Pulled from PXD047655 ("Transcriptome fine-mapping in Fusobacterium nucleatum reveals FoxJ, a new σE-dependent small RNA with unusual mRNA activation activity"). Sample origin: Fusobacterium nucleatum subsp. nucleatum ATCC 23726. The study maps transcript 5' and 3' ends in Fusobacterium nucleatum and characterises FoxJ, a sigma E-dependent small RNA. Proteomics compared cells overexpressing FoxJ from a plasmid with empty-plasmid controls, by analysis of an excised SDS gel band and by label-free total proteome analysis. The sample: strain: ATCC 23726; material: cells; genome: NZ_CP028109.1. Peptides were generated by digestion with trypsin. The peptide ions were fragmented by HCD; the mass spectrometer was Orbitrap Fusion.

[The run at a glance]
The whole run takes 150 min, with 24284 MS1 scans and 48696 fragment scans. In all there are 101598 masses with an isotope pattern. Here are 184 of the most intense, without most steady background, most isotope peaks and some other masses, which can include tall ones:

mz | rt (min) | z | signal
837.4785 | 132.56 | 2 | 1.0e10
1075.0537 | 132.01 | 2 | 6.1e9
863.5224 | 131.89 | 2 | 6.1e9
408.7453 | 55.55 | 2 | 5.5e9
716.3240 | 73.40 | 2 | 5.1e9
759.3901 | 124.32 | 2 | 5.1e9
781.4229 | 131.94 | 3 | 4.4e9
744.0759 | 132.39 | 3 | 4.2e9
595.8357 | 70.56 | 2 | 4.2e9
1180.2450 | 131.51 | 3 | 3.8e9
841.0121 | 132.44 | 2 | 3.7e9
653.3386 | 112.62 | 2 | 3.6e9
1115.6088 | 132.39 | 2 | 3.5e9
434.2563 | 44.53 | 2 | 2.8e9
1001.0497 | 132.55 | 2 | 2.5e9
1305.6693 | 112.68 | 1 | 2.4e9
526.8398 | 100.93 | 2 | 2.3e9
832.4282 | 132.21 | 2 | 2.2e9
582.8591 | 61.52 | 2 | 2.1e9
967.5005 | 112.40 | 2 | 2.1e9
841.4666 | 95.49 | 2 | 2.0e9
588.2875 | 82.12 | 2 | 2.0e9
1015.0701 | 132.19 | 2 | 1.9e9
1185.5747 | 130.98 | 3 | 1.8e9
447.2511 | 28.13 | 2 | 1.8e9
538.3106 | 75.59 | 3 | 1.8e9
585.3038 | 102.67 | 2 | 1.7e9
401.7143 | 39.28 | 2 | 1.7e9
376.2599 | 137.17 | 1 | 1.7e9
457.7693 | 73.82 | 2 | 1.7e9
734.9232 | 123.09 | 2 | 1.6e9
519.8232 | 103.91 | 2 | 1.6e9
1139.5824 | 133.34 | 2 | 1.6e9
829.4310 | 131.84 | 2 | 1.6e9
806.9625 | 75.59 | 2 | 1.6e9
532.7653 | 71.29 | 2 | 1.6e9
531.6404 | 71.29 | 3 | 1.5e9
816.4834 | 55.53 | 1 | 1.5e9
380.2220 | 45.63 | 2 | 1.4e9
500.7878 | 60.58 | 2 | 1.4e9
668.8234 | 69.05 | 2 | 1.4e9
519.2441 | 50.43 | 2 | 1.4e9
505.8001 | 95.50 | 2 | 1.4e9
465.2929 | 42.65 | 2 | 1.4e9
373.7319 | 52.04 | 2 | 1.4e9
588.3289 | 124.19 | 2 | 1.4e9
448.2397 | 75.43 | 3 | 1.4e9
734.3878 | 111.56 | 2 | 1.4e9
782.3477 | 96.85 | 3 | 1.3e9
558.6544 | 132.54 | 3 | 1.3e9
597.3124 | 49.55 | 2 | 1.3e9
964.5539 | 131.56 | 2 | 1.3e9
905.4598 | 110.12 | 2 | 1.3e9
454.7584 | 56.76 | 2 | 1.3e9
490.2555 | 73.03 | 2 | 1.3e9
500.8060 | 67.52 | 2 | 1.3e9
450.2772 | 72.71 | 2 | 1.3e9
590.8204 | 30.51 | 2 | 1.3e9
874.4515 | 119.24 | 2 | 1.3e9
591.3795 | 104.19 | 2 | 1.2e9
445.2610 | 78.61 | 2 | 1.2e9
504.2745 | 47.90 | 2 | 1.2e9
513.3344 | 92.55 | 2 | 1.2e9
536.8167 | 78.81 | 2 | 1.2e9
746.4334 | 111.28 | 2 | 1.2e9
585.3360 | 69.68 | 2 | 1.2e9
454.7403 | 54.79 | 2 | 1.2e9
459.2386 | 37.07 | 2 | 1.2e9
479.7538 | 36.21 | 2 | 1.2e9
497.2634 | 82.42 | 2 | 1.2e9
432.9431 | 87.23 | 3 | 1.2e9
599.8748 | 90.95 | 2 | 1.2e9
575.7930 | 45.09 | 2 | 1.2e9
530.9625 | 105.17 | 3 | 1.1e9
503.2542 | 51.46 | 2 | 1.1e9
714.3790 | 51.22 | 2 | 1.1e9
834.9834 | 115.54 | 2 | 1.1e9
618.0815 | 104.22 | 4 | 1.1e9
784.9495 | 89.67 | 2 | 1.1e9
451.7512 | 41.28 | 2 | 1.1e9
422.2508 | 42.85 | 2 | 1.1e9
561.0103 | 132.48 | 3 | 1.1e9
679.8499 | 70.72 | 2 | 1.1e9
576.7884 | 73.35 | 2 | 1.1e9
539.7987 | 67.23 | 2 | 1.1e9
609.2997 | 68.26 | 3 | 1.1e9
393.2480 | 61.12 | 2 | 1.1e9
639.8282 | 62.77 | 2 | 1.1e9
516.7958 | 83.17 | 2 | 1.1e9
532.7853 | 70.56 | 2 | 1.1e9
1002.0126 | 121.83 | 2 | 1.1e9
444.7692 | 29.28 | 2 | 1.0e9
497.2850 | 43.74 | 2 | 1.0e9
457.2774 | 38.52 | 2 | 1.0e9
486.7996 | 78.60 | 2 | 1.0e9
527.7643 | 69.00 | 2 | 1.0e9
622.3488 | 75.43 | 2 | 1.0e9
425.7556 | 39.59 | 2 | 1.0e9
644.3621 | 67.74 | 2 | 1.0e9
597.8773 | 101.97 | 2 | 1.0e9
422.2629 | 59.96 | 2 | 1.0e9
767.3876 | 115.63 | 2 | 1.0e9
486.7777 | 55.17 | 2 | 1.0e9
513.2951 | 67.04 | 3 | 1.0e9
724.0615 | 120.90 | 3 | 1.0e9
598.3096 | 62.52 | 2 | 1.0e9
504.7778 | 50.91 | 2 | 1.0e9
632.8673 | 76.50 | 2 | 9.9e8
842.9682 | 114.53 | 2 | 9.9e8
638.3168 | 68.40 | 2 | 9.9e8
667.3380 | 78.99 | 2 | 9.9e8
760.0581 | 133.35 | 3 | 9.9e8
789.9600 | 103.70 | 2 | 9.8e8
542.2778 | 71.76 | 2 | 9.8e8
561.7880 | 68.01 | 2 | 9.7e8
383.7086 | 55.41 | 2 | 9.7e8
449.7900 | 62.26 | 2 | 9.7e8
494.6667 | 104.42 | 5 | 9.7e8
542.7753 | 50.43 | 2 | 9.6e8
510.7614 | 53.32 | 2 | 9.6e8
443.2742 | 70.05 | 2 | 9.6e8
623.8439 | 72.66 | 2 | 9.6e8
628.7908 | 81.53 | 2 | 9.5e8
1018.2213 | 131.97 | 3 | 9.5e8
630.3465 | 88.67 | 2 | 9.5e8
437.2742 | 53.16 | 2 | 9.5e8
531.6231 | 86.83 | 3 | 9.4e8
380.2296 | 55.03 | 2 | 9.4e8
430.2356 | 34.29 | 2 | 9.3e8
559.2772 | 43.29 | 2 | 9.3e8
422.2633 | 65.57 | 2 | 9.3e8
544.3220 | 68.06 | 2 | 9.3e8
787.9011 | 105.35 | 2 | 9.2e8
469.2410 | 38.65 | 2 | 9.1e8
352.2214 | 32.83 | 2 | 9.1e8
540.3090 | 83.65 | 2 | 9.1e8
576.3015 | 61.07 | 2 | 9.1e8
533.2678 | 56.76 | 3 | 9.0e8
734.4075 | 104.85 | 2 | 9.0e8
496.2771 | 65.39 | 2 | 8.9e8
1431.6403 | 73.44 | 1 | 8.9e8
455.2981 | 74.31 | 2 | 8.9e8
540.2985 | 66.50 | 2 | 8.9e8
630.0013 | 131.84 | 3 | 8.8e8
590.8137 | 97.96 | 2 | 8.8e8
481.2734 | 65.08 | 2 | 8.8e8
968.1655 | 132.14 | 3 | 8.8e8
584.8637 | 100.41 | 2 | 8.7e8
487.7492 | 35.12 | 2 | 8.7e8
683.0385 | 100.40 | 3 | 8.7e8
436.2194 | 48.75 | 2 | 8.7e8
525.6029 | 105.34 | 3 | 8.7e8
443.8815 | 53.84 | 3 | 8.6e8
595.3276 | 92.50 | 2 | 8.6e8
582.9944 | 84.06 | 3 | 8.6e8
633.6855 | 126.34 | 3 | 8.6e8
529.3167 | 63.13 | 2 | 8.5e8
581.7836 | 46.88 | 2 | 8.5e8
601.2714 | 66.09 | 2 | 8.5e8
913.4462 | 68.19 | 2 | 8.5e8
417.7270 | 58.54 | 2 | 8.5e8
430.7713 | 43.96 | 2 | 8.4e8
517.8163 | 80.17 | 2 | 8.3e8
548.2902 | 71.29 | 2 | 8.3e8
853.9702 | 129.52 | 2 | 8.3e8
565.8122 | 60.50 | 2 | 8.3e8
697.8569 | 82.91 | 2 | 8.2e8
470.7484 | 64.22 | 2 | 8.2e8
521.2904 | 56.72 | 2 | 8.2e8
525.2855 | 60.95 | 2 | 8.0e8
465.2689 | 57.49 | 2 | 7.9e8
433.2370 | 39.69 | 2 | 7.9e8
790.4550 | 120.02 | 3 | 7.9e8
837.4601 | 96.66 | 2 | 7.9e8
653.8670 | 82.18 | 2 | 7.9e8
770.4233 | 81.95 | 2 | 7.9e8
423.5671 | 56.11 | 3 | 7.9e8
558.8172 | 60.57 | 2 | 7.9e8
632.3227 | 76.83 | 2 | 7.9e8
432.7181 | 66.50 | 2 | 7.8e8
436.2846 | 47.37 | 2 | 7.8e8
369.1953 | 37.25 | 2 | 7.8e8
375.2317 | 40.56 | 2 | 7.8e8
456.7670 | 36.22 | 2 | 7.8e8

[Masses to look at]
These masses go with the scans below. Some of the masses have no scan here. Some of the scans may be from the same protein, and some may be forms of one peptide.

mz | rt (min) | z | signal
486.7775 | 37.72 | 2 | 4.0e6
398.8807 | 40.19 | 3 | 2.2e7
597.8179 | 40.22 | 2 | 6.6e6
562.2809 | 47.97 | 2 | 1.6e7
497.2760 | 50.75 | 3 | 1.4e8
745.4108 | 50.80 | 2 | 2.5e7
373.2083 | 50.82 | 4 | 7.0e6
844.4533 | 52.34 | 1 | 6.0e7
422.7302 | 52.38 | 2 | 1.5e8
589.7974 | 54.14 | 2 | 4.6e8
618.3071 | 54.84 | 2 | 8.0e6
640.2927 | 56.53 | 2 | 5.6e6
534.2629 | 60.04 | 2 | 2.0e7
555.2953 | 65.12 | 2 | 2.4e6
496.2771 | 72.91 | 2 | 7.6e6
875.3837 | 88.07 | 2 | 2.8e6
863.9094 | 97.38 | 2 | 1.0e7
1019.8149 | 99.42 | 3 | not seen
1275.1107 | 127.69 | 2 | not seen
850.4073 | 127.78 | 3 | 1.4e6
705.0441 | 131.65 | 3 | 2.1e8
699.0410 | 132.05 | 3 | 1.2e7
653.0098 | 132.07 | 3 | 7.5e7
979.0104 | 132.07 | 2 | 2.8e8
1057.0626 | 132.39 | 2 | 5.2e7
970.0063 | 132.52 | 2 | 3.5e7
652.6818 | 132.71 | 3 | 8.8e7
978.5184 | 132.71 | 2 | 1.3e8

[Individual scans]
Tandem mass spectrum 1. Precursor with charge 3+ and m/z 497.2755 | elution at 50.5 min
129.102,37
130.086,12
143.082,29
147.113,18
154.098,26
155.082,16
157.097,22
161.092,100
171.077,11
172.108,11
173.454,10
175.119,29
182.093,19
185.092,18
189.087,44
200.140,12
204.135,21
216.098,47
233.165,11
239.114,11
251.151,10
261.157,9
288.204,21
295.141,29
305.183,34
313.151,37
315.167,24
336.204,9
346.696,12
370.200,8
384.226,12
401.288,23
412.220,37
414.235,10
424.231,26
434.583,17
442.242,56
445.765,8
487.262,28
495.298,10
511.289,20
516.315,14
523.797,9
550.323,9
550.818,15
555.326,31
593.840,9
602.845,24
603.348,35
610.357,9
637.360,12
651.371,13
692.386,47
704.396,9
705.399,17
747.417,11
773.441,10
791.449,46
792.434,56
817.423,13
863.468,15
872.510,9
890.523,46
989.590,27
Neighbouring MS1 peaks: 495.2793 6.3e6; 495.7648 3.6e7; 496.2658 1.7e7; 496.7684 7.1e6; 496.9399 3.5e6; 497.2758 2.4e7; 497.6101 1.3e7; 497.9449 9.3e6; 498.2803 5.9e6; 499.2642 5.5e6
Match: TSPSQVVVHIHTGK [0.99]
Source protein: Small ribosomal subunit protein uS3 (rpsC, Q8RIG1)
Peaks accounted for: 129.102 y1-H2O; 130.086 y1-NH3; 147.113 y1; 157.097 internal-SP-CO; 161.092 a2; 171.077 b2-H2O; 185.092 internal-SP; 189.087 b2; 204.135 y2; 216.098 internal-SQ; 239.114 internal-HT; 251.151 internal-HI; 295.141 internal-PSQ-H2O; 305.183 y3; 313.151 internal-PSQ; 315.167 internal-SQV; 336.204 internal-VVH; 346.696 y6++; 412.220 internal-PSQV; 414.235 internal-SQVV; 424.231 y4-H2O; 434.583 y12+++; 442.242 y4; 445.765 y8++; 495.298 y9++; 511.289 internal-PSQVV; 550.323 y10-H2O++; 550.818 y10-NH3++; 555.326 y5; 593.840 y11-H2O++; 602.845 y11++; 610.357 internal-PSQVVV; 651.371 y12++; 692.386 y6; 773.441 y7-H2O; 791.449 y7; 872.510 y8-H2O; 890.523 y8; 989.590 y9
Another precursor seems to contribute: QASTSDLLR (2+, m/z 495.77): 175.119 y1; 288.204 y2; 401.288 y3; 516.315 y4; 603.348 y5; 704.396 y6

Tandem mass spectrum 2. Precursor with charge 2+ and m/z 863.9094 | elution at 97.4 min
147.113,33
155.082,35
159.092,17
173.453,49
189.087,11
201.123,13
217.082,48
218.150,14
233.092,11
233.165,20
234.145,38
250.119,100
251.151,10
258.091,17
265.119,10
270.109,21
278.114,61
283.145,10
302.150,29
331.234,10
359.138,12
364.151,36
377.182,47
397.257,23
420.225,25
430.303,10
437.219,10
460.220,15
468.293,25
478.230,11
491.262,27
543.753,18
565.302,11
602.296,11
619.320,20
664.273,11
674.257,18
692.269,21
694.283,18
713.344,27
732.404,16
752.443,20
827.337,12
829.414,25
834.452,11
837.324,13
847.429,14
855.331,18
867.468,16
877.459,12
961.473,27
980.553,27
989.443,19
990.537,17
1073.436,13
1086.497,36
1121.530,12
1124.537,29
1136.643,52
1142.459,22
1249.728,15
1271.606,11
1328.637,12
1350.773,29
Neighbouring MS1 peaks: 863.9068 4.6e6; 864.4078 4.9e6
Match: VSDPGFYNDIQAWSK [0.99]
Source protein: Pyridine nucleotide-disulfide oxidoreductase (cdr, D5REX5)
Peaks accounted for: 147.113 y1; 159.092 W immonium; 234.145 y2; 270.109 internal-DPG; 302.150 internal-PGF; 420.225 y3; 491.262 y4; 602.296 y5-NH3; 619.320 y5; 694.283 internal-PGFYND; 713.344 y12++; 732.404 y6; 829.414 y7-H2O; 847.429 y7; 961.473 y8; 1124.537 y9; 1271.606 y10; 1328.637 y11
Another precursor seems to contribute: NYVTLGVIDNGIAHIK (2+, m/z 863.98): 278.114 b2; 377.182 b3; 397.257 y3; 468.293 y4; 478.230 b4; 752.443 y7; 867.468 y8; 980.553 y9; 1136.643 y11; 1249.728 y12; 1350.773 y13

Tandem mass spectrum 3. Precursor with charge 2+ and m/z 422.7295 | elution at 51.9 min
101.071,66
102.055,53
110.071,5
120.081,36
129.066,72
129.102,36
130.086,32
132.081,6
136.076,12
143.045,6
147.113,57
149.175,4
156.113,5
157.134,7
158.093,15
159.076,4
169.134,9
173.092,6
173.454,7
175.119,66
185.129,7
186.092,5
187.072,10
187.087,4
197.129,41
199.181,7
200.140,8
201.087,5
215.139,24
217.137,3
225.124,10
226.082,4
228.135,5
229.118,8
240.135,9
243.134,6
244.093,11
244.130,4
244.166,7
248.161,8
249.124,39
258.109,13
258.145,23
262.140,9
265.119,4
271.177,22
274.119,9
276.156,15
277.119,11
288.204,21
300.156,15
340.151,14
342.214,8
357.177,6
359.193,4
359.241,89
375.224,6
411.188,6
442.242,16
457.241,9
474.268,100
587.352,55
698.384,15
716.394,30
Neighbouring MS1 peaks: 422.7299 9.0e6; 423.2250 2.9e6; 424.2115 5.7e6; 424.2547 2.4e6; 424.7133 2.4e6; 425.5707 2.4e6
Match: GAEIDALR [0.99]
Source protein: Small ribosomal subunit protein uS3 (rpsC, Q8RIG1)
Peaks accounted for: 101.071 a2; 102.055 E immonium; 129.066 b2; 157.134 internal-AL-CO; 158.093 y1-NH3; 159.076 internal-DA-CO; 173.092 internal-AE-CO; 175.119 y1; 185.129 internal-AL; 187.072 internal-DA; 201.087 internal-AE; 215.139 internal-EI-CO; 225.124 internal-EI-H2O; 229.118 internal-ID; 243.134 internal-EI; 258.109 b3; 271.177 y2-NH3; 288.204 y2; 300.156 internal-IDA; 342.214 y3-NH3; 359.241 y3; 457.241 y4-NH3; 474.268 y4; 587.352 y5; 698.384 y6-H2O; 716.394 y6

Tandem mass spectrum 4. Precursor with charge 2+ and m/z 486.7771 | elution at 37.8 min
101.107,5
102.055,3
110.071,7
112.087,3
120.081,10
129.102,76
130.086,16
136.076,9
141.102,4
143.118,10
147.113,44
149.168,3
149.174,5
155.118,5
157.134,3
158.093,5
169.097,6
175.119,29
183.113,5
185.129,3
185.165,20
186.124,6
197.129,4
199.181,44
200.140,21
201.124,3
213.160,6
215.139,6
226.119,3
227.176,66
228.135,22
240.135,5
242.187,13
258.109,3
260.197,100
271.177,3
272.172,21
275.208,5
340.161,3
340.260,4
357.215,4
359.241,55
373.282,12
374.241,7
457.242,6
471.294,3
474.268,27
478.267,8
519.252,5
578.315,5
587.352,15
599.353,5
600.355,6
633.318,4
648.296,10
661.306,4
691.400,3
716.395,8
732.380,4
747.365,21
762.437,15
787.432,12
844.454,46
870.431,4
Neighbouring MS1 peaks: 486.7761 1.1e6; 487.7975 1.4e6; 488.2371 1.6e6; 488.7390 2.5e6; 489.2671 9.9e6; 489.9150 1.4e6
Relative to scan 3, this peptide measures about 128.10 Da heavier. Recurring here: that scan's y1, y3, y4, y5 and y6.
Match: KGAEIDALR [0.99]
Source protein: Small ribosomal subunit protein uS3 (rpsC, Q8RIG1)
Peaks accounted for: 101.107 a1; 102.055 E immonium; 112.087 R-NH3 immonium; 158.093 y1-NH3; 169.097 b2-NH3; 175.119 y1; 186.124 b2; 240.135 b3-NH3; 258.109 internal-GAE; 271.177 y2-NH3; 359.241 y3; 457.242 y4-NH3; 474.268 y4; 478.267 precursor-NH3++; 587.352 y5; 716.395 y6; 787.432 y7; 844.454 y8

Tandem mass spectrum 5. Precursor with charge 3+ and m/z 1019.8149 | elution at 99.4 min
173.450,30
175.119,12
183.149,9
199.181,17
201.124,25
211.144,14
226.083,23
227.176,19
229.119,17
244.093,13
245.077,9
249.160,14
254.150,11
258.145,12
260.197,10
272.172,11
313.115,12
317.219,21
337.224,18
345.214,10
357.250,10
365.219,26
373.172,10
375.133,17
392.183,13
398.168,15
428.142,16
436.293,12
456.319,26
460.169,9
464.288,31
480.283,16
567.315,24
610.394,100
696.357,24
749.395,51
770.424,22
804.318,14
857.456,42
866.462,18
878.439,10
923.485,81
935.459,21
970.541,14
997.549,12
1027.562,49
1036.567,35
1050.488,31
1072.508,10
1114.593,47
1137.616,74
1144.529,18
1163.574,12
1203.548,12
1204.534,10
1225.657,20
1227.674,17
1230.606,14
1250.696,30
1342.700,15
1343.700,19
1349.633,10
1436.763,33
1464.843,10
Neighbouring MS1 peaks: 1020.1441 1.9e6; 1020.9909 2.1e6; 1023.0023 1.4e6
Match: ENSDYNVDKEDEYLDLSGLSC[+57.0215]PGPLVK picked at isotope +1 [0.90]
Source protein: Pyridine nucleotide-disulfide oxidoreductase (cdr, D5REX5)
Peaks accounted for: 226.083 b2-H2O; 244.093 b2; 258.145 internal-LSG; 313.115 b3-H2O; 365.219 internal-PGPL; 373.172 internal-DKE; 392.183 internal-YLD; 428.142 b4-H2O; 456.319 y4; 464.288 internal-PGPLV; 610.394 y6; 770.424 y7; 804.318 b7-H2O; 857.456 y8; 970.541 y9; 1027.562 y10; 1114.593 y11; 1227.674 y12; 1342.700 y13; 1343.700 y13 iso1

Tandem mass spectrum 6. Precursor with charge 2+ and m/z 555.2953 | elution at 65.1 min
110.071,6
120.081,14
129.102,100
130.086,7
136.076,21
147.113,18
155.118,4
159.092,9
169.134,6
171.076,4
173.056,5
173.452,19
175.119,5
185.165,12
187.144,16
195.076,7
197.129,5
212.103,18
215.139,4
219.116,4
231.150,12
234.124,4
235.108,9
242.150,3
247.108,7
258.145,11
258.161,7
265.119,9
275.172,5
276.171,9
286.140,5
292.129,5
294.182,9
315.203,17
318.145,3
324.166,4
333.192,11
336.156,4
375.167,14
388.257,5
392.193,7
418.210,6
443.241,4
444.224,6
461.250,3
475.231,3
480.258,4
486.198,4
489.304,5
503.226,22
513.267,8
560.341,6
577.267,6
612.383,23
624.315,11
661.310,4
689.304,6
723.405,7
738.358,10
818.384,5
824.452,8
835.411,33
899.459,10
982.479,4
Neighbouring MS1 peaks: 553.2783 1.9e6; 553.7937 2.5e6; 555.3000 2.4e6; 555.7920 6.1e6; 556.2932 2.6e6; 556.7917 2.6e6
Match: DGLTYATLQK [0.99]
Source protein: Pyridine nucleotide-disulfide oxidoreductase (cdr, D5REX5)
Peaks accounted for: 129.102 y1-H2O; 130.086 y1-NH3; 136.076 Y immonium; 147.113 y1; 173.056 b2; 258.145 a3; 275.172 y2; 286.140 b3; 318.145 internal-TYA-H2O; 336.156 internal-TYA; 388.257 y3; 489.304 y4; 560.341 y5; 723.405 y6; 824.452 y7
Another precursor seems to contribute: KFPNYQWK (2+, m/z 555.79): 276.171 b2; 333.192 y2; 461.250 y3; 624.315 y4; 738.358 y5; 835.411 y6; 982.479 y7

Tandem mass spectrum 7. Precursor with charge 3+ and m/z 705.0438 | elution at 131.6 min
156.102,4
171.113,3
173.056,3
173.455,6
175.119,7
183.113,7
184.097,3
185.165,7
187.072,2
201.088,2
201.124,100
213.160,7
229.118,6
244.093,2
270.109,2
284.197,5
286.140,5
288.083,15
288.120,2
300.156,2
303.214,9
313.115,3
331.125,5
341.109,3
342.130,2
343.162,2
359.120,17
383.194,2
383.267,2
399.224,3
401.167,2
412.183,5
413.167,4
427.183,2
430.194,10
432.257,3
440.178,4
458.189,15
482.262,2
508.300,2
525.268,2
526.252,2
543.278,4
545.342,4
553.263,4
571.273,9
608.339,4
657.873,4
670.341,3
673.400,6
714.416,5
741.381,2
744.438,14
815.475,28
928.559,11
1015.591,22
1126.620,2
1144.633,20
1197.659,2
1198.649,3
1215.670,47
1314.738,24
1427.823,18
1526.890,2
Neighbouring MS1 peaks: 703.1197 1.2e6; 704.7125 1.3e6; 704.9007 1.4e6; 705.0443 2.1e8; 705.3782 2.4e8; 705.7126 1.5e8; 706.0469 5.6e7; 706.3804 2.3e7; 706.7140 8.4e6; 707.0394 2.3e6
Match: DLN[+0.9840]GDAVLVAESIAAQIEKR [0.75]
Source protein: Small ribosomal subunit protein uS3 (rpsC, Q8RIG1), if the peptide is right
Peaks accounted for: 171.113 internal-AV; 173.056 internal-N[+0.9840]G; 175.119 y1; 185.165 internal-VL-CO; 187.072 internal-DA; 201.088 internal-AE; 201.124 a2; 213.160 internal-VL; 229.118 b2; 244.093 internal-GDA; 270.109 internal-AES-H2O; 284.197 internal-AVL; 286.140 internal-LN[+0.9840]G; 288.083 internal-N[+0.9840]GD; 288.120 internal-AES; 300.156 internal-VAE; 303.214 y2; 343.162 internal-GDAV; 359.120 internal-N[+0.9840]GDA; 383.267 internal-AVLV; 399.224 internal-DAVL; 401.167 b4; 432.257 y3; 508.300 y9++; 545.342 y4; 608.339 y11++; 657.873 y12++; 673.400 y5; 714.416 y13++; 744.438 y6; 815.475 y7; 928.559 y8; 1015.591 y9; 1126.620 y10-H2O; 1144.633 y10; 1197.659 y11-H2O; 1198.649 y11-NH3; 1215.670 y11; 1314.738 y12; 1427.823 y13; 1526.890 y14

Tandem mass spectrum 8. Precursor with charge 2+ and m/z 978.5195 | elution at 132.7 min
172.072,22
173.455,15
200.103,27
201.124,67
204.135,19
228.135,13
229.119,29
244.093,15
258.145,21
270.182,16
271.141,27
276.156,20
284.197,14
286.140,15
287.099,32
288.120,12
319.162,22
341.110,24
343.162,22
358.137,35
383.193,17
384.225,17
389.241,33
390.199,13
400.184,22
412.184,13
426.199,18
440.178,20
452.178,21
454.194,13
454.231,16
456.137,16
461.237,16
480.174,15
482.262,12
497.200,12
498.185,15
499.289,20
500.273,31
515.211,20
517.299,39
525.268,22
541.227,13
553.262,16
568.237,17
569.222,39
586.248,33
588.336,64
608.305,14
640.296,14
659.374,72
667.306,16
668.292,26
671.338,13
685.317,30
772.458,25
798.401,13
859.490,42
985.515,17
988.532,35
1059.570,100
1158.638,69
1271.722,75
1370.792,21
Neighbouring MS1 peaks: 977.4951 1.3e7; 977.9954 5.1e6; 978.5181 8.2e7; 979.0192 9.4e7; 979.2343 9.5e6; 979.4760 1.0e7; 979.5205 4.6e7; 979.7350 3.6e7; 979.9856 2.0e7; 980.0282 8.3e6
Match: DLNGDAVLVAESIAAQIEK [0.99]
Source protein: Small ribosomal subunit protein uS3 (rpsC, Q8RIG1)
Peaks accounted for: 172.072 internal-NG; 200.103 internal-AQ; 201.124 a2; 228.135 internal-LN; 229.119 b2; 244.093 internal-GDA; 258.145 y2-H2O; 271.141 internal-AAQ; 276.156 y2; 284.197 internal-AVL; 286.140 internal-DAV; 287.099 internal-NGD; 288.120 internal-AES; 343.162 b3; 358.137 internal-NGDA; 384.225 internal-IAAQ; 389.241 y3; 400.184 b4; 497.200 b5-H2O; 498.185 b5-NH3; 499.289 y4-H2O; 500.273 y4-NH3; 515.211 b5; 517.299 y4; 568.237 b6-H2O; 569.222 b6-NH3; 586.248 b6; 588.336 y5; 659.374 y6; 667.306 b7-H2O; 668.292 b7-NH3; 685.317 b7; 772.458 y7; 798.401 b8; 859.490 y8; 988.532 y9; 1059.570 y10; 1158.638 y11; 1271.722 y12; 1370.792 y13

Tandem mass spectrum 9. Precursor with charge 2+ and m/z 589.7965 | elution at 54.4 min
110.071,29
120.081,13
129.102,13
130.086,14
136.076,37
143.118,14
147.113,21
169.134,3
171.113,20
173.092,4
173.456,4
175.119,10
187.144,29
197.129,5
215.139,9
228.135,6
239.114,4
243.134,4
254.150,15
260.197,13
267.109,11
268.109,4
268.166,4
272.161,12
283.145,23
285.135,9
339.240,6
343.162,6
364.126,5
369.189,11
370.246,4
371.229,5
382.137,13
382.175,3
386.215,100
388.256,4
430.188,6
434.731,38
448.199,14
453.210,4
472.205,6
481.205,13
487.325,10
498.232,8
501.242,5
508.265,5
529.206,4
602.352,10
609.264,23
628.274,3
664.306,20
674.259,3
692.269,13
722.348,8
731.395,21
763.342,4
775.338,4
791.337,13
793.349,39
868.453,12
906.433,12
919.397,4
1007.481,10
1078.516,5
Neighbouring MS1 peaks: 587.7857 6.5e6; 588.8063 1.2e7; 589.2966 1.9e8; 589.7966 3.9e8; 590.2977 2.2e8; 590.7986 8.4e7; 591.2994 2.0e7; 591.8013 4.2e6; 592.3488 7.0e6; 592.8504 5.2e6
Match: YFHEDVQIK [0.99]
Source protein: Small ribosomal subunit protein uS3 (rpsC, Q8RIG1)
Peaks accounted for: 110.071 H immonium; 120.081 F immonium; 129.102 y1-H2O; 130.086 y1-NH3; 136.076 Y immonium; 147.113 y1; 260.197 y2; 283.145 a2; 343.162 internal-DVQ; 364.126 internal-HED-H2O; 370.246 y3-H2O; 371.229 y3-NH3; 382.137 internal-HED; 388.256 y3; 430.188 b3-H2O; 434.731 y7++; 448.199 b3; 472.205 internal-EDVQ; 481.205 internal-HEDV; 487.325 y4; 508.265 y8++; 529.206 internal-FHED; 602.352 y5; 674.259 b5-H2O; 692.269 b5; 731.395 y6; 763.342 a6; 791.337 b6; 868.453 y7; 919.397 b7
Another precursor seems to contribute: VATIEYDPNR (2+, m/z 589.30): 171.113 b2; 175.119 y1; 272.161 b3; 386.215 y3; 501.242 y4; 664.306 y5; 793.349 y6; 906.433 y7; 1007.481 y8; 1078.516 y9

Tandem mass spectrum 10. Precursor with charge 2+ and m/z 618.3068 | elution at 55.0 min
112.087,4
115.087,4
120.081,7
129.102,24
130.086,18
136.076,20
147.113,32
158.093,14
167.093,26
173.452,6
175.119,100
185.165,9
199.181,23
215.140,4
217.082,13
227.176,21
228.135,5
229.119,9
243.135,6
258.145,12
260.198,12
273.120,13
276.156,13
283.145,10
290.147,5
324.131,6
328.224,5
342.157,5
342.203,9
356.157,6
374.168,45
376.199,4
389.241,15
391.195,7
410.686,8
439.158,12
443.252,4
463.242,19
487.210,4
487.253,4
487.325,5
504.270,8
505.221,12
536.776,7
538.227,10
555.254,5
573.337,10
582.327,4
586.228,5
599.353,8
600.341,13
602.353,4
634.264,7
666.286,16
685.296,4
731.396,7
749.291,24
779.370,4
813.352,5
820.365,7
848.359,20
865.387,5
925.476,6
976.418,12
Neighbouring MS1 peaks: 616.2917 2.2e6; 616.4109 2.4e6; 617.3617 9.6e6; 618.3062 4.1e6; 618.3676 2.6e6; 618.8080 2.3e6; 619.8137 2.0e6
Relative to scan 9, the neutral mass is about 57.02 Da heavier. The peaks in common include scan 9's y1, y2, y4, y5 and y6. Shifted by that mass: that scan's b3 to 505.221, b5 to 749.291, b6 to 848.359, b7 to 976.418, y7 to 925.476.
Match: YFH[+57.0215]EDVQIK [0.90]
Source protein: Small ribosomal subunit protein uS3 (rpsC, Q8RIG1)
Peaks accounted for: 120.081 F immonium; 129.102 y1-H2O; 130.086 y1-NH3; 136.076 Y immonium; 147.113 y1; 260.198 y2; 283.145 a2; 439.158 internal-H[+57.0215]ED; 463.242 y7++; 487.210 b3-H2O; 487.325 y4; 505.221 b3; 536.776 y8++; 538.227 internal-H[+57.0215]EDV; 586.228 internal-FH[+57.0215]ED; 602.353 y5; 634.264 b4; 731.396 y6; 749.291 b5; 820.365 a6; 848.359 b6; 925.476 y7; 976.418 b7

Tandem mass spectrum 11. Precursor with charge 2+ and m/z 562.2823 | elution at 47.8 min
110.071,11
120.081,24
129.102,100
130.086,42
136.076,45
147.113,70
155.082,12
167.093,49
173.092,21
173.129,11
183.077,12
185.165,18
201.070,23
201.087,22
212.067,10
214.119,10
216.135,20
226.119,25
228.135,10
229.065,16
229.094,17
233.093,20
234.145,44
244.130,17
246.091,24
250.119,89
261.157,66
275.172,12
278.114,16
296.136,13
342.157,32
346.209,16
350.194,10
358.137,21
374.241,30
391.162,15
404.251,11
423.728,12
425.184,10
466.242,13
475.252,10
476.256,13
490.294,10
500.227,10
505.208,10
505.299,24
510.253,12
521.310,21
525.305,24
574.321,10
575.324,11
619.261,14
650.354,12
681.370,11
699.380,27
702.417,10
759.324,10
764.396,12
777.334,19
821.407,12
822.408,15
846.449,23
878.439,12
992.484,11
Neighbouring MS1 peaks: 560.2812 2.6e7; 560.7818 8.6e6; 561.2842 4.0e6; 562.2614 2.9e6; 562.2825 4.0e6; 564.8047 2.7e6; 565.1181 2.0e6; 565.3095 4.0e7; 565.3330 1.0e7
Match: NYFH[+57.0215]TGISK [0.90]
Source protein: Small ribosomal subunit protein uS3 (rpsC, Q8RIG1)
Peaks accounted for: 110.071 H immonium; 120.081 F immonium; 129.102 y1-H2O; 130.086 y1-NH3; 136.076 Y immonium; 147.113 y1; 216.135 y2-H2O; 234.145 y2; 250.119 a2; 278.114 b2; 350.194 y6++; 404.251 y4; 423.728 y7++; 425.184 b3; 466.242 internal-H[+57.0215]TGI; 500.227 internal-FH[+57.0215]TG; 505.299 y5; 619.261 b4; 681.370 y6-H2O; 699.380 y6; 759.324 b6-H2O; 777.334 b6; 846.449 y7; 992.484 y8-NH3

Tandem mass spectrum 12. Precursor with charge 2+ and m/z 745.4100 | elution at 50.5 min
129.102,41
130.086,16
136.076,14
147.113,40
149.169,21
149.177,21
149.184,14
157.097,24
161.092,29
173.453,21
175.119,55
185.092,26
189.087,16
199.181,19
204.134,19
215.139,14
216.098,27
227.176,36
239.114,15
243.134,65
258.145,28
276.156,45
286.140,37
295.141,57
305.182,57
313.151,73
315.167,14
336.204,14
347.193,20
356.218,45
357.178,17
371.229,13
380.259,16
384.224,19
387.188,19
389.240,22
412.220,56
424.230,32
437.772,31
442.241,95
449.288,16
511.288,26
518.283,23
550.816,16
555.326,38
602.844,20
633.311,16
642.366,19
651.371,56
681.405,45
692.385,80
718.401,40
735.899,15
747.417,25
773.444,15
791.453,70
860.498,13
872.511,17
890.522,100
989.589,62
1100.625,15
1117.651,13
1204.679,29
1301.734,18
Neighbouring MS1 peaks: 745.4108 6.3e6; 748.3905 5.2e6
Same neutral mass as scan 1, in a different charge state and at about the same time. The peaks in common include that scan's y4, y5, y6, y7, y8, y9, y11++ and y12++.
Match: TSPSQVVVHIHTGK [0.99]
Source protein: Small ribosomal subunit protein uS3 (rpsC, Q8RIG1)
Peaks accounted for: 129.102 y1-H2O; 130.086 y1-NH3; 147.113 y1; 157.097 internal-SP-CO; 161.092 a2; 185.092 internal-SP; 189.087 b2; 204.134 y2; 216.098 internal-SQ; 239.114 internal-HT; 258.145 a3; 286.140 b3; 295.141 internal-PSQ-H2O; 305.182 y3; 313.151 internal-PSQ; 315.167 internal-SQV; 336.204 internal-VVH; 412.220 internal-PSQV; 424.230 y4-H2O; 442.241 y4; 449.288 internal-VVHI; 511.288 internal-PSQVV; 550.816 y10-NH3++; 555.326 y5; 602.844 y11++; 642.366 y12-H2O++; 651.371 y12++; 692.385 y6; 773.444 y7-H2O; 791.453 y7; 872.511 y8-H2O; 890.522 y8; 989.589 y9; 1100.625 y10-NH3; 1117.651 y10; 1204.679 y11; 1301.734 y12

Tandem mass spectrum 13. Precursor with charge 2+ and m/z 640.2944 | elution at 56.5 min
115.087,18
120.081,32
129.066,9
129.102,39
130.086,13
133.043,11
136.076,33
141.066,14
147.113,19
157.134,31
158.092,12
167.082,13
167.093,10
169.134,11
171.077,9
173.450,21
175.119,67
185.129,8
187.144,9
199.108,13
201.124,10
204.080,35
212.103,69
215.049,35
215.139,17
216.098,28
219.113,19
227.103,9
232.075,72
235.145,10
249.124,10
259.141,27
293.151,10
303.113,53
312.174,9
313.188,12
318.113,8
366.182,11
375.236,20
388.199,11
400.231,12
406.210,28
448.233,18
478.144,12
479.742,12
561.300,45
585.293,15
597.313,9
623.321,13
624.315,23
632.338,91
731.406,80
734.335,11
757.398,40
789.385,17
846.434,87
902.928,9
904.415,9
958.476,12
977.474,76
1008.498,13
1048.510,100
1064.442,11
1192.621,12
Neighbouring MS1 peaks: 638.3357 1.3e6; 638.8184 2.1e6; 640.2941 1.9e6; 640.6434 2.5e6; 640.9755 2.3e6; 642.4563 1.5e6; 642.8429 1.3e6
Match: AC[+57.0215]AMDVAGETVR [0.99]
Source protein: Uncharacterized protein (HMPREF0397_0938, D5RCK3)
Peaks accounted for: 129.066 internal-AG; 133.043 C(cam) immonium; 158.092 y1-NH3; 175.119 y1; 201.124 internal-TV; 204.080 a2; 232.075 b2; 303.113 b3; 318.113 internal-AMD; 375.236 y3; 478.144 internal-C[+57.0215]AMD; 561.300 y5; 632.338 y6; 731.406 y7; 846.434 y8; 977.474 y9; 1048.510 y10

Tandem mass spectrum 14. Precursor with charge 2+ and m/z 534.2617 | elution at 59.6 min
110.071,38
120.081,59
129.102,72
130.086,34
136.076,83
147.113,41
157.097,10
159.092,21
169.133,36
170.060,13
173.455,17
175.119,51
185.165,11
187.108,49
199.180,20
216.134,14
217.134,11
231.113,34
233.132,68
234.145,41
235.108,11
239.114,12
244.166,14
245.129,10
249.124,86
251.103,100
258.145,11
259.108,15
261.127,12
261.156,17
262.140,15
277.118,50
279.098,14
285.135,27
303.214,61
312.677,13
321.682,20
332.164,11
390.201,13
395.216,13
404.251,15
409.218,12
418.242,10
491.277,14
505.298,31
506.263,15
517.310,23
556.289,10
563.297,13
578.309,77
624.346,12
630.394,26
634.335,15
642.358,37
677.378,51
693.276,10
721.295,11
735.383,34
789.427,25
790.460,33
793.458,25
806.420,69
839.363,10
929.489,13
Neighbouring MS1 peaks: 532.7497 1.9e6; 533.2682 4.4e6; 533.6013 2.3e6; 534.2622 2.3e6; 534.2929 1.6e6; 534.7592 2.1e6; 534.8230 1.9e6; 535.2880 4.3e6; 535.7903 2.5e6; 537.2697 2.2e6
Compared with scan 11, this peptide measures about 56.04 Da lighter. Shared peaks include that scan's y1, y2, y4 and y5. Moved by the same mass: scan 11's b6 to 721.295.
Match: N[+0.9840]YFHTGISK [0.95]
Source protein: Small ribosomal subunit protein uS3 (rpsC, Q8RIG1)
Peaks accounted for: 110.071 H immonium; 120.081 F immonium; 129.102 y1-H2O; 130.086 y1-NH3; 136.076 Y immonium; 147.113 y1; 216.134 y2-H2O; 234.145 y2; 251.103 a2; 258.145 internal-GIS; 279.098 b2; 312.677 y6-H2O++; 321.682 y6++; 395.216 y7++; 404.251 y4; 409.218 internal-HTGI; 505.298 y5; 624.346 y6-H2O; 642.358 y6; 721.295 b6; 789.427 y7

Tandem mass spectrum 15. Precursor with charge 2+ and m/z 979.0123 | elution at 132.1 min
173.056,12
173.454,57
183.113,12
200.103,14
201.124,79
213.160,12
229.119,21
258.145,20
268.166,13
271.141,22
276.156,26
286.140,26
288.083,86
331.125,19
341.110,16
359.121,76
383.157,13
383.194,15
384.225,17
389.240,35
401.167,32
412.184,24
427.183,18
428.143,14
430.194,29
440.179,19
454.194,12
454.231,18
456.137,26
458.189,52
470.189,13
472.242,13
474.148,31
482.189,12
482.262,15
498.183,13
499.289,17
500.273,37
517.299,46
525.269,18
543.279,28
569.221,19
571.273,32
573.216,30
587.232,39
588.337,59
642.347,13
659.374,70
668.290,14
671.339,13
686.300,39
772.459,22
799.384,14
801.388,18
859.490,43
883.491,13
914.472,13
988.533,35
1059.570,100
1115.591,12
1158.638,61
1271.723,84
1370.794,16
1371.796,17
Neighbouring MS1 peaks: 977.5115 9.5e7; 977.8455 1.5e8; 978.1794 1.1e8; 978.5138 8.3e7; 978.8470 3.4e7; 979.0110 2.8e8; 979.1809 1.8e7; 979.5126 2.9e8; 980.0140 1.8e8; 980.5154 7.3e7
Against scan 8, this peptide measures about 0.99 Da heavier. Recurring here: that scan's y6, y7, y8, y9, y10, y11, y12 and y13. Shifted by that mass: scan 8's b4 to 401.167, b6 to 587.232, b7 to 686.300, b8 to 799.384.
Match: DLN[+0.9840]GDAVLVAESIAAQIEK [0.98]
Source protein: Small ribosomal subunit protein uS3 (rpsC, Q8RIG1)
Peaks accounted for: 173.056 internal-N[+0.9840]G; 200.103 internal-AQ; 201.124 a2; 213.160 internal-VL; 229.119 b2; 258.145 y2-H2O; 271.141 internal-AAQ; 276.156 y2; 286.140 internal-LN[+0.9840]G; 288.083 internal-N[+0.9840]GD; 359.121 internal-N[+0.9840]GDA; 383.157 b4-H2O; 384.225 internal-IAAQ; 389.240 y3; 401.167 b4; 498.183 b5-H2O; 499.289 y4-H2O; 500.273 y4-NH3; 517.299 y4; 569.221 b6-H2O; 587.232 b6; 588.337 y5; 642.347 y6-NH3; 659.374 y6; 668.290 b7-H2O; 686.300 b7; 772.459 y7; 799.384 b8; 859.490 y8; 988.533 y9; 1059.570 y10; 1158.638 y11; 1271.723 y12; 1370.794 y13; 1371.796 y13 iso1

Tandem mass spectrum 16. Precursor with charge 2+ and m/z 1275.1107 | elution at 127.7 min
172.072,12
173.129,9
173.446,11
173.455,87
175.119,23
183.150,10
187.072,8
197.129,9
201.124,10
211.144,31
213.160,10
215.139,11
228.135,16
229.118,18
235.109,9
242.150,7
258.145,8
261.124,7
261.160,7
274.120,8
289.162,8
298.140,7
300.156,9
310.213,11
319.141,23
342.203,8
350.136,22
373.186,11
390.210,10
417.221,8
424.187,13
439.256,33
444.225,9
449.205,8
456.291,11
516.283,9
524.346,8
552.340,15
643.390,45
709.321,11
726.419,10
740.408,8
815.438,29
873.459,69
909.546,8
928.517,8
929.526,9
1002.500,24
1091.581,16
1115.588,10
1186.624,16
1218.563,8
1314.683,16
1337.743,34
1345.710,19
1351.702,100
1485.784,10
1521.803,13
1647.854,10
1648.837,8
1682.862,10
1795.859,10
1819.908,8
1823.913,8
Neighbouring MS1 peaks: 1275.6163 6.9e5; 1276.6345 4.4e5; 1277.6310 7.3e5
Match: GEYVSFANC[+57.0215]GLPYYIGDIIQNR [0.99]
Source protein: Pyridine nucleotide-disulfide oxidoreductase (cdr, D5REX5)
Peaks accounted for: 175.119 y1; 187.072 b2; 289.162 y2; 342.203 internal-DII; 350.136 b3; 417.221 y3; 424.187 internal-PYY; 449.205 b4; 643.390 y5; 709.321 internal-PYYIGD; 740.408 y6-H2O; 815.438 y7; 928.517 y8; 929.526 y8 iso1; 1091.581 y9; 1351.702 y11; 1521.803 y13

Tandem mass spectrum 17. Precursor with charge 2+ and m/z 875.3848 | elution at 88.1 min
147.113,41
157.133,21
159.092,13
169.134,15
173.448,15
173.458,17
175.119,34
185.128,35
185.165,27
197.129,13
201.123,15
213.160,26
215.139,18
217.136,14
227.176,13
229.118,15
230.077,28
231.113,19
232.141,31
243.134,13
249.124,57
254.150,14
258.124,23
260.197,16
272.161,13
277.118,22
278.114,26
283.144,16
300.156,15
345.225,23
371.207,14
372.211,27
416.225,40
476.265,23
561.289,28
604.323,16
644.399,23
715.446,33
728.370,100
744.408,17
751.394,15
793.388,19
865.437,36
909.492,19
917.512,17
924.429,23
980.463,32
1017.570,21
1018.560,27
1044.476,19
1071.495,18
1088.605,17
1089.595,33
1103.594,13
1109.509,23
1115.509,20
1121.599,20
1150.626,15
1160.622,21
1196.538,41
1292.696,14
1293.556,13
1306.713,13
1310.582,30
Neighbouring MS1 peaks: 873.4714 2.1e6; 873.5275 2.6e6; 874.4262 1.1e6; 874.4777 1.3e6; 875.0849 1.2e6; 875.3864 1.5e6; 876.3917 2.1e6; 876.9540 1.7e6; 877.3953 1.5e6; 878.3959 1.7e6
Match: EFYNSEDNFQMLGR [0.99]
Source protein: Uncharacterized protein (HMPREF0397_0938, D5RCK3)
Peaks accounted for: 175.119 y1; 232.141 y2; 249.124 a2; 277.118 b2; 345.225 y3; 476.265 y4; 604.323 y5; 751.394 y6; 865.437 y7; 980.463 y8; 1109.509 y9; 1196.538 y10; 1293.556 y11-NH3; 1310.582 y11

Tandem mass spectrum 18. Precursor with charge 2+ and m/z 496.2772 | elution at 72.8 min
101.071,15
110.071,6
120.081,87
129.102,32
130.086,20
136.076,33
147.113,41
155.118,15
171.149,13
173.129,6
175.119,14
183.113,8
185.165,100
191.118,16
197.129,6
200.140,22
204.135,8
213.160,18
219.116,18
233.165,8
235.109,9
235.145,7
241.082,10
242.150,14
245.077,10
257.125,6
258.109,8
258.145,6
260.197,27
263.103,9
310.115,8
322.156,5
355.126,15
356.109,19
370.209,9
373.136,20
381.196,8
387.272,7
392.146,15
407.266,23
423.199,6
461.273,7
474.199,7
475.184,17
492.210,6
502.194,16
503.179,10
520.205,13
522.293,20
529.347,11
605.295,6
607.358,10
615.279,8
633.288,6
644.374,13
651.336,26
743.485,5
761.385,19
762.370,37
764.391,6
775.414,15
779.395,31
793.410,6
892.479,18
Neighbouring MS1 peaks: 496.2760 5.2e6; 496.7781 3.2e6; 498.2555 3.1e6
Match: VLQEDFLK [0.99]
Source protein: Uncharacterized protein (HMPREF0397_0938, D5RCK3)
Peaks accounted for: 101.071 Q immonium; 120.081 F immonium; 129.102 y1-H2O; 130.086 y1-NH3; 147.113 y1; 185.165 a2; 213.160 b2; 235.109 internal-DF-CO; 242.150 internal-LQ; 245.077 internal-ED; 258.109 internal-QE; 260.197 y2; 263.103 internal-DF; 355.126 internal-QED-H2O; 373.136 internal-QED; 381.196 y6-H2O++; 392.146 internal-EDF; 407.266 y3; 520.205 internal-QEDF; 522.293 y4; 651.336 y5; 761.385 y6-H2O; 762.370 y6-NH3; 779.395 y6; 892.479 y7

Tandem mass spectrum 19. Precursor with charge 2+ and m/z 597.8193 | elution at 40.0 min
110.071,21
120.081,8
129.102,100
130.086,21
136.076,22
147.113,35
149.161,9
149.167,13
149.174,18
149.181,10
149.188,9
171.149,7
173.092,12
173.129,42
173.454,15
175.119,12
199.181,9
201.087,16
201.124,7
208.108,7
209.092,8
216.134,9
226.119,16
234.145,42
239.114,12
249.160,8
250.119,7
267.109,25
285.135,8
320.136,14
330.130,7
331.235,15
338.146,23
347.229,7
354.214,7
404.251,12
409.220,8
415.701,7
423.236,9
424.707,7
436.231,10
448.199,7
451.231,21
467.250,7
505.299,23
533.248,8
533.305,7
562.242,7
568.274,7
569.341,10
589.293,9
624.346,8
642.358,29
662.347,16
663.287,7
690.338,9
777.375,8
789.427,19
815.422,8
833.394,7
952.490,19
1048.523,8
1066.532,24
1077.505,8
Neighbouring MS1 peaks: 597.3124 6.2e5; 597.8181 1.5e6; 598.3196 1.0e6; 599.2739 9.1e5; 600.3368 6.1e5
Against scan 11, the neutral mass is about 71.07 Da heavier. Shared peaks include that scan's y1, y2, y4 and y5. Shifted by that mass: scan 11's b4 to 690.338 (b5 here).
Match: KNYFHTGISK [0.99]
Source protein: Small ribosomal subunit protein uS3 (rpsC, Q8RIG1)
Peaks accounted for: 110.071 H immonium; 120.081 F immonium; 129.102 y1-H2O; 130.086 y1-NH3; 136.076 Y immonium; 147.113 y1; 216.134 y2-H2O; 226.119 b2-NH3; 234.145 y2; 347.229 y3; 404.251 y4; 409.220 internal-HTGI; 415.701 b7-H2O++; 424.707 b7++; 448.199 internal-YFH; 505.299 y5; 562.242 internal-NYFH; 624.346 y6-H2O; 642.358 y6; 662.347 a5; 690.338 b5; 789.427 y7; 952.490 y8; 1048.523 b9; 1066.532 y9

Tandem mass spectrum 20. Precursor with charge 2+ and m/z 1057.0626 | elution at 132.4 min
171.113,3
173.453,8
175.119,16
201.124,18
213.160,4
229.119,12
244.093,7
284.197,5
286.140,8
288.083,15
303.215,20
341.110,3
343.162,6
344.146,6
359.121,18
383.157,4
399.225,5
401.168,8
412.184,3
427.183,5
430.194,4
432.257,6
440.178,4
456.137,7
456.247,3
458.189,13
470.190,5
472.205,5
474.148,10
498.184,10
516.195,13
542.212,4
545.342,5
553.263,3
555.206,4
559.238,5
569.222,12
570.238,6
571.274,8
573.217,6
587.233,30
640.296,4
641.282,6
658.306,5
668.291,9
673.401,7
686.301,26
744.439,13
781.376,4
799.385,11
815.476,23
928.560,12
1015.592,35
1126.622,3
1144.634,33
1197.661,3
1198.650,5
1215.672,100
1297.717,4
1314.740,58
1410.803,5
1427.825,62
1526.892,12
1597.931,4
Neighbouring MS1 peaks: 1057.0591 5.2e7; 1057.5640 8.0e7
Relative to scan 15, the neutral mass is about 156.10 Da heavier. Shared peaks include that scan's b2, b4, b6, b7 and b8. Shifted by that mass: scan 15's y2 to 432.257 (y3 here), y3 to 545.342 (y4 here), y4 to 673.401 (y5 here), y5 to 744.439 (y6 here), y6 to 815.476 (y7 here).
Match: DLN[+0.9840]GDAVLVAESIAAQIEKR [0.95]
Source protein: Small ribosomal subunit protein uS3 (rpsC, Q8RIG1)
Peaks accounted for: 171.113 internal-AV; 175.119 y1; 201.124 a2; 213.160 internal-VL; 229.119 b2; 244.093 internal-GDA; 284.197 internal-AVL; 286.140 internal-LN[+0.9840]G; 288.083 internal-N[+0.9840]GD; 303.215 y2; 343.162 internal-GDAV; 344.146 b3; 359.121 internal-N[+0.9840]GDA; 383.157 b4-H2O; 399.225 internal-DAVL; 401.168 b4; 432.257 y3; 498.184 b5-H2O; 516.195 b5; 545.342 y4; 559.238 a6; 569.222 b6-H2O; 587.233 b6; 658.306 a7; 668.291 b7-H2O; 673.401 y5; 686.301 b7; 744.439 y6; 781.376 b8-H2O; 799.385 b8; 815.476 y7; 928.560 y8; 1015.592 y9; 1126.622 y10-H2O; 1144.634 y10; 1197.661 y11-H2O; 1198.650 y11-NH3; 1215.672 y11; 1297.717 y12-NH3; 1314.740 y12; 1410.803 y13-NH3; 1427.825 y13; 1526.892 y14; 1597.931 y15

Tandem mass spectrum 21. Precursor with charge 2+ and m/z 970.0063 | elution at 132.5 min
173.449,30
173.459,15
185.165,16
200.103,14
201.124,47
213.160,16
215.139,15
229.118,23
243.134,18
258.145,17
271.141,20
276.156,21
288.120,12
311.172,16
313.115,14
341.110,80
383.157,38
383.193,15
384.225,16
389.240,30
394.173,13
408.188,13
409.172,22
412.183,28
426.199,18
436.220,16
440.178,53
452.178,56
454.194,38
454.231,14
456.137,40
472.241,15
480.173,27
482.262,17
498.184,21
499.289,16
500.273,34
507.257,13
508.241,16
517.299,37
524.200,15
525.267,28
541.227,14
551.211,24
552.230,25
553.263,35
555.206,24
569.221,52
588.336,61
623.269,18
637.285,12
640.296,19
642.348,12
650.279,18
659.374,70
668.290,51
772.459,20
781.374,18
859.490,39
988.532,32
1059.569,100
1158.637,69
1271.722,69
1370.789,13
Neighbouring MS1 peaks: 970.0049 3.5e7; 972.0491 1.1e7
Against scan 8, the neutral mass is about 17.03 Da lighter. Shared peaks include scan 8's y6, y7, y8, y9, y10, y11, y12 and y13. Shifted by that mass: that scan's b4 to 383.157, b5 to 498.184, b6 to 569.221, b7 to 668.290, b8 to 781.374.
Match: DLN[-17.0265]GDAVLVAESIAAQIEK [0.70]
Source protein: Small ribosomal subunit protein uS3 (rpsC, Q8RIG1), if the peptide is right
Peaks accounted for: 185.165 internal-VL-CO; 200.103 internal-AQ; 201.124 a2; 213.160 internal-VL; 215.139 internal-IE-CO; 229.118 b2; 243.134 internal-IE; 258.145 y2-H2O; 271.141 internal-AAQ; 276.156 y2; 288.120 internal-AES; 341.110 internal-N[-17.0265]GDA; 383.157 b4; 384.225 internal-IAAQ; 389.240 y3; 480.173 b5-H2O; 498.184 b5; 499.289 y4-H2O; 500.273 y4-NH3; 517.299 y4; 541.227 a6; 551.211 b6-H2O; 569.221 b6; 588.336 y5; 640.296 a7; 642.348 y6-NH3; 650.279 b7-H2O; 659.374 y6; 668.290 b7; 772.459 y7; 781.374 b8; 859.490 y8; 988.532 y9; 1059.569 y10; 1158.637 y11; 1271.722 y12; 1370.789 y13

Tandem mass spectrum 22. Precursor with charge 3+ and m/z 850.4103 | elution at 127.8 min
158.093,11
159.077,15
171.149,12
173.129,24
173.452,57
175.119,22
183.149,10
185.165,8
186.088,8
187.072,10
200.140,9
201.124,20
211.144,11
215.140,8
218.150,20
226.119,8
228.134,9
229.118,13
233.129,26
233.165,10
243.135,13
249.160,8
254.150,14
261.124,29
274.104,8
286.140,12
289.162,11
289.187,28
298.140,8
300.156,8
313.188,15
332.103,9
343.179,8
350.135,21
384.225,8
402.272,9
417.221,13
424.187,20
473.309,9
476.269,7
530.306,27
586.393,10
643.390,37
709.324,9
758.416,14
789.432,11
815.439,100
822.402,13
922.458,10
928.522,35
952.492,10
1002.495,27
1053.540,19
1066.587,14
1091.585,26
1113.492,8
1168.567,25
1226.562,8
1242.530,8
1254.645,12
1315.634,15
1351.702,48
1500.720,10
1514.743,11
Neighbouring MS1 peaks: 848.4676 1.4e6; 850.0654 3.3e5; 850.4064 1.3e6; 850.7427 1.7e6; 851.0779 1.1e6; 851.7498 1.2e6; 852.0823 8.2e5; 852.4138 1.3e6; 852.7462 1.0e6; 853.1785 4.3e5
Same neutral mass as scan 16, at another charge and at about the same time. Recurring here: that scan's y1, y2, y3, y5, y7, y8, y9 and y11.
Match: GEYVSFANC[+57.0215]GLPYYIGDIIQNR [0.99]
Source protein: Pyridine nucleotide-disulfide oxidoreductase (cdr, D5REX5)
Peaks accounted for: 158.093 y1-NH3; 159.077 a2; 175.119 y1; 187.072 b2; 286.140 internal-IGD; 289.162 y2; 332.103 internal-NC[+57.0215]G; 350.135 b3; 417.221 y3; 424.187 internal-PYY; 530.306 y4; 643.390 y5; 709.324 internal-PYYIGD; 758.416 y6; 815.439 y7; 928.522 y8; 1091.585 y9; 1254.645 y10; 1351.702 y11

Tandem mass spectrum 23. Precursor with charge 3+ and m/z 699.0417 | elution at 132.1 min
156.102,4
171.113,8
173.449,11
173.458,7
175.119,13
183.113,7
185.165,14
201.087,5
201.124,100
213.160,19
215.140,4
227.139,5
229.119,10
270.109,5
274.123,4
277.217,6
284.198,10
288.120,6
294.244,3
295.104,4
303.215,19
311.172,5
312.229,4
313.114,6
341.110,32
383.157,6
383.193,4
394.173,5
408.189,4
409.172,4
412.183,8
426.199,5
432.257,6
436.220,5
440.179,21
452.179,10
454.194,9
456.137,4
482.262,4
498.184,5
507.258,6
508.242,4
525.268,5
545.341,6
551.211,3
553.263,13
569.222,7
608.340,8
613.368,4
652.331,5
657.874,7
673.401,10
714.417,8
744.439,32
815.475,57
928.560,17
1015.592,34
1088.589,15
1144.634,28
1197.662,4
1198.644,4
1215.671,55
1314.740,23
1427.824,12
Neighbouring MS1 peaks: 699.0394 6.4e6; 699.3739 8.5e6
Relative to scan 20, this peptide measures about 18.01 Da lighter. Shared peaks include that scan's y6, y7, y8, y9, y10, y11, y12 and y13. Shifted by that mass: that scan's b4 to 383.157, b5 to 498.184, b6 to 569.222.
Match: DLN[-17.0265]GDAVLVAESIAAQIEKR [0.70]
Source protein: Small ribosomal subunit protein uS3 (rpsC, Q8RIG1), if the peptide is right
Peaks accounted for: 171.113 internal-AV; 175.119 y1; 185.165 internal-VL-CO; 201.087 internal-AE; 201.124 a2; 213.160 internal-VL; 229.119 b2; 270.109 internal-AES-H2O; 284.198 internal-AVL; 288.120 internal-AES; 303.215 y2; 312.229 internal-VLV; 341.110 internal-N[-17.0265]GDA; 383.157 b4; 432.257 y3; 498.184 b5; 545.341 y4; 551.211 b6-H2O; 569.222 b6; 608.340 y11++; 657.874 y12++; 673.401 y5; 714.417 y13++; 744.439 y6; 815.475 y7; 928.560 y8; 1015.592 y9; 1144.634 y10; 1197.662 y11-H2O; 1198.644 y11-NH3; 1215.671 y11; 1314.740 y12; 1427.824 y13

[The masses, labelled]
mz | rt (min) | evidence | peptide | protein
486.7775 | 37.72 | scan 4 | KGAEIDALR | rpsC
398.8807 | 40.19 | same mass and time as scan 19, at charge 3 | KNYFHTGISK | rpsC
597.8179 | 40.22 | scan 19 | KNYFHTGISK | rpsC
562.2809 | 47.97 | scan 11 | NYFH[+57.0215]TGISK | rpsC
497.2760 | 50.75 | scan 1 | TSPSQVVVHIHTGK | rpsC
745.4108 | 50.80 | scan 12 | TSPSQVVVHIHTGK | rpsC
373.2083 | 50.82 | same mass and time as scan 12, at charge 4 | TSPSQVVVHIHTGK | rpsC
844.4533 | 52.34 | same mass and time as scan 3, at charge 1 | GAEIDALR | rpsC
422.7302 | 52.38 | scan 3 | GAEIDALR | rpsC
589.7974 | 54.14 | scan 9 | YFHEDVQIK | rpsC
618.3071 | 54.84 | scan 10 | YFH[+57.0215]EDVQIK | rpsC
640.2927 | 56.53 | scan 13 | AC[+57.0215]AMDVAGETVR | Uncharacterized protein (D5RCK3)
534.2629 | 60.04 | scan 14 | N[+0.9840]YFHTGISK | rpsC
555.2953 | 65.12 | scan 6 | DGLTYATLQK | cdr
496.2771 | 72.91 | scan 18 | VLQEDFLK | Uncharacterized protein (D5RCK3)
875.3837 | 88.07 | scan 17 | EFYNSEDNFQMLGR | Uncharacterized protein (D5RCK3)
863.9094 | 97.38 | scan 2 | VSDPGFYNDIQAWSK | cdr
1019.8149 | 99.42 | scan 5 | ENSDYNVDKEDEYLDLSGLSC[+57.0215]PGPLVK picked at isotope +1 | cdr
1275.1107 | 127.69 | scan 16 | GEYVSFANC[+57.0215]GLPYYIGDIIQNR | cdr
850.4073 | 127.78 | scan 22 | GEYVSFANC[+57.0215]GLPYYIGDIIQNR | cdr
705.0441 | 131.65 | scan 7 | DLN[+0.9840]GDAVLVAESIAAQIEKR (uncertain) | rpsC, if the peptide is right
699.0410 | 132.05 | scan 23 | DLN[-17.0265]GDAVLVAESIAAQIEKR (uncertain) | rpsC, if the peptide is right
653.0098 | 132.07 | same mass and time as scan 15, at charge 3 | DLN[+0.9840]GDAVLVAESIAAQIEK | rpsC
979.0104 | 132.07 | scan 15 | DLN[+0.9840]GDAVLVAESIAAQIEK | rpsC
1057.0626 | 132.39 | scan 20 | DLN[+0.9840]GDAVLVAESIAAQIEKR | rpsC
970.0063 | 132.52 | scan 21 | DLN[-17.0265]GDAVLVAESIAAQIEK (uncertain) | rpsC, if the peptide is right
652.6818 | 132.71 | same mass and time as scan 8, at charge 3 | DLNGDAVLVAESIAAQIEK | rpsC
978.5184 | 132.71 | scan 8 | DLNGDAVLVAESIAAQIEK | rpsC

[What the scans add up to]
- Scans 1, 3, 4, 8, 9, 10, 11, 12, 14, 15, 19 and 20: 8 peptides of Small ribosomal subunit protein uS3 (rpsC, Q8RIG1). These scans cover residues 32-40, 45-54, 60-73, 81-89 and 109-128 of its 219 residues. Scans 7, 21 and 23 may belong here too.
- Scans 2, 5, 6, 16 and 22: 4 peptides of Pyridine nucleotide-disulfide oxidoreductase (cdr, D5REX5). These scans cover residues 35-56, 558-584, 602-616 and 629-638 of its 810 residues.
- Scans 13, 17 and 18: 3 peptides of Uncharacterized protein (HMPREF0397_0938, D5RCK3). These scans cover residues 43-62 and 198-211 of its 595 residues.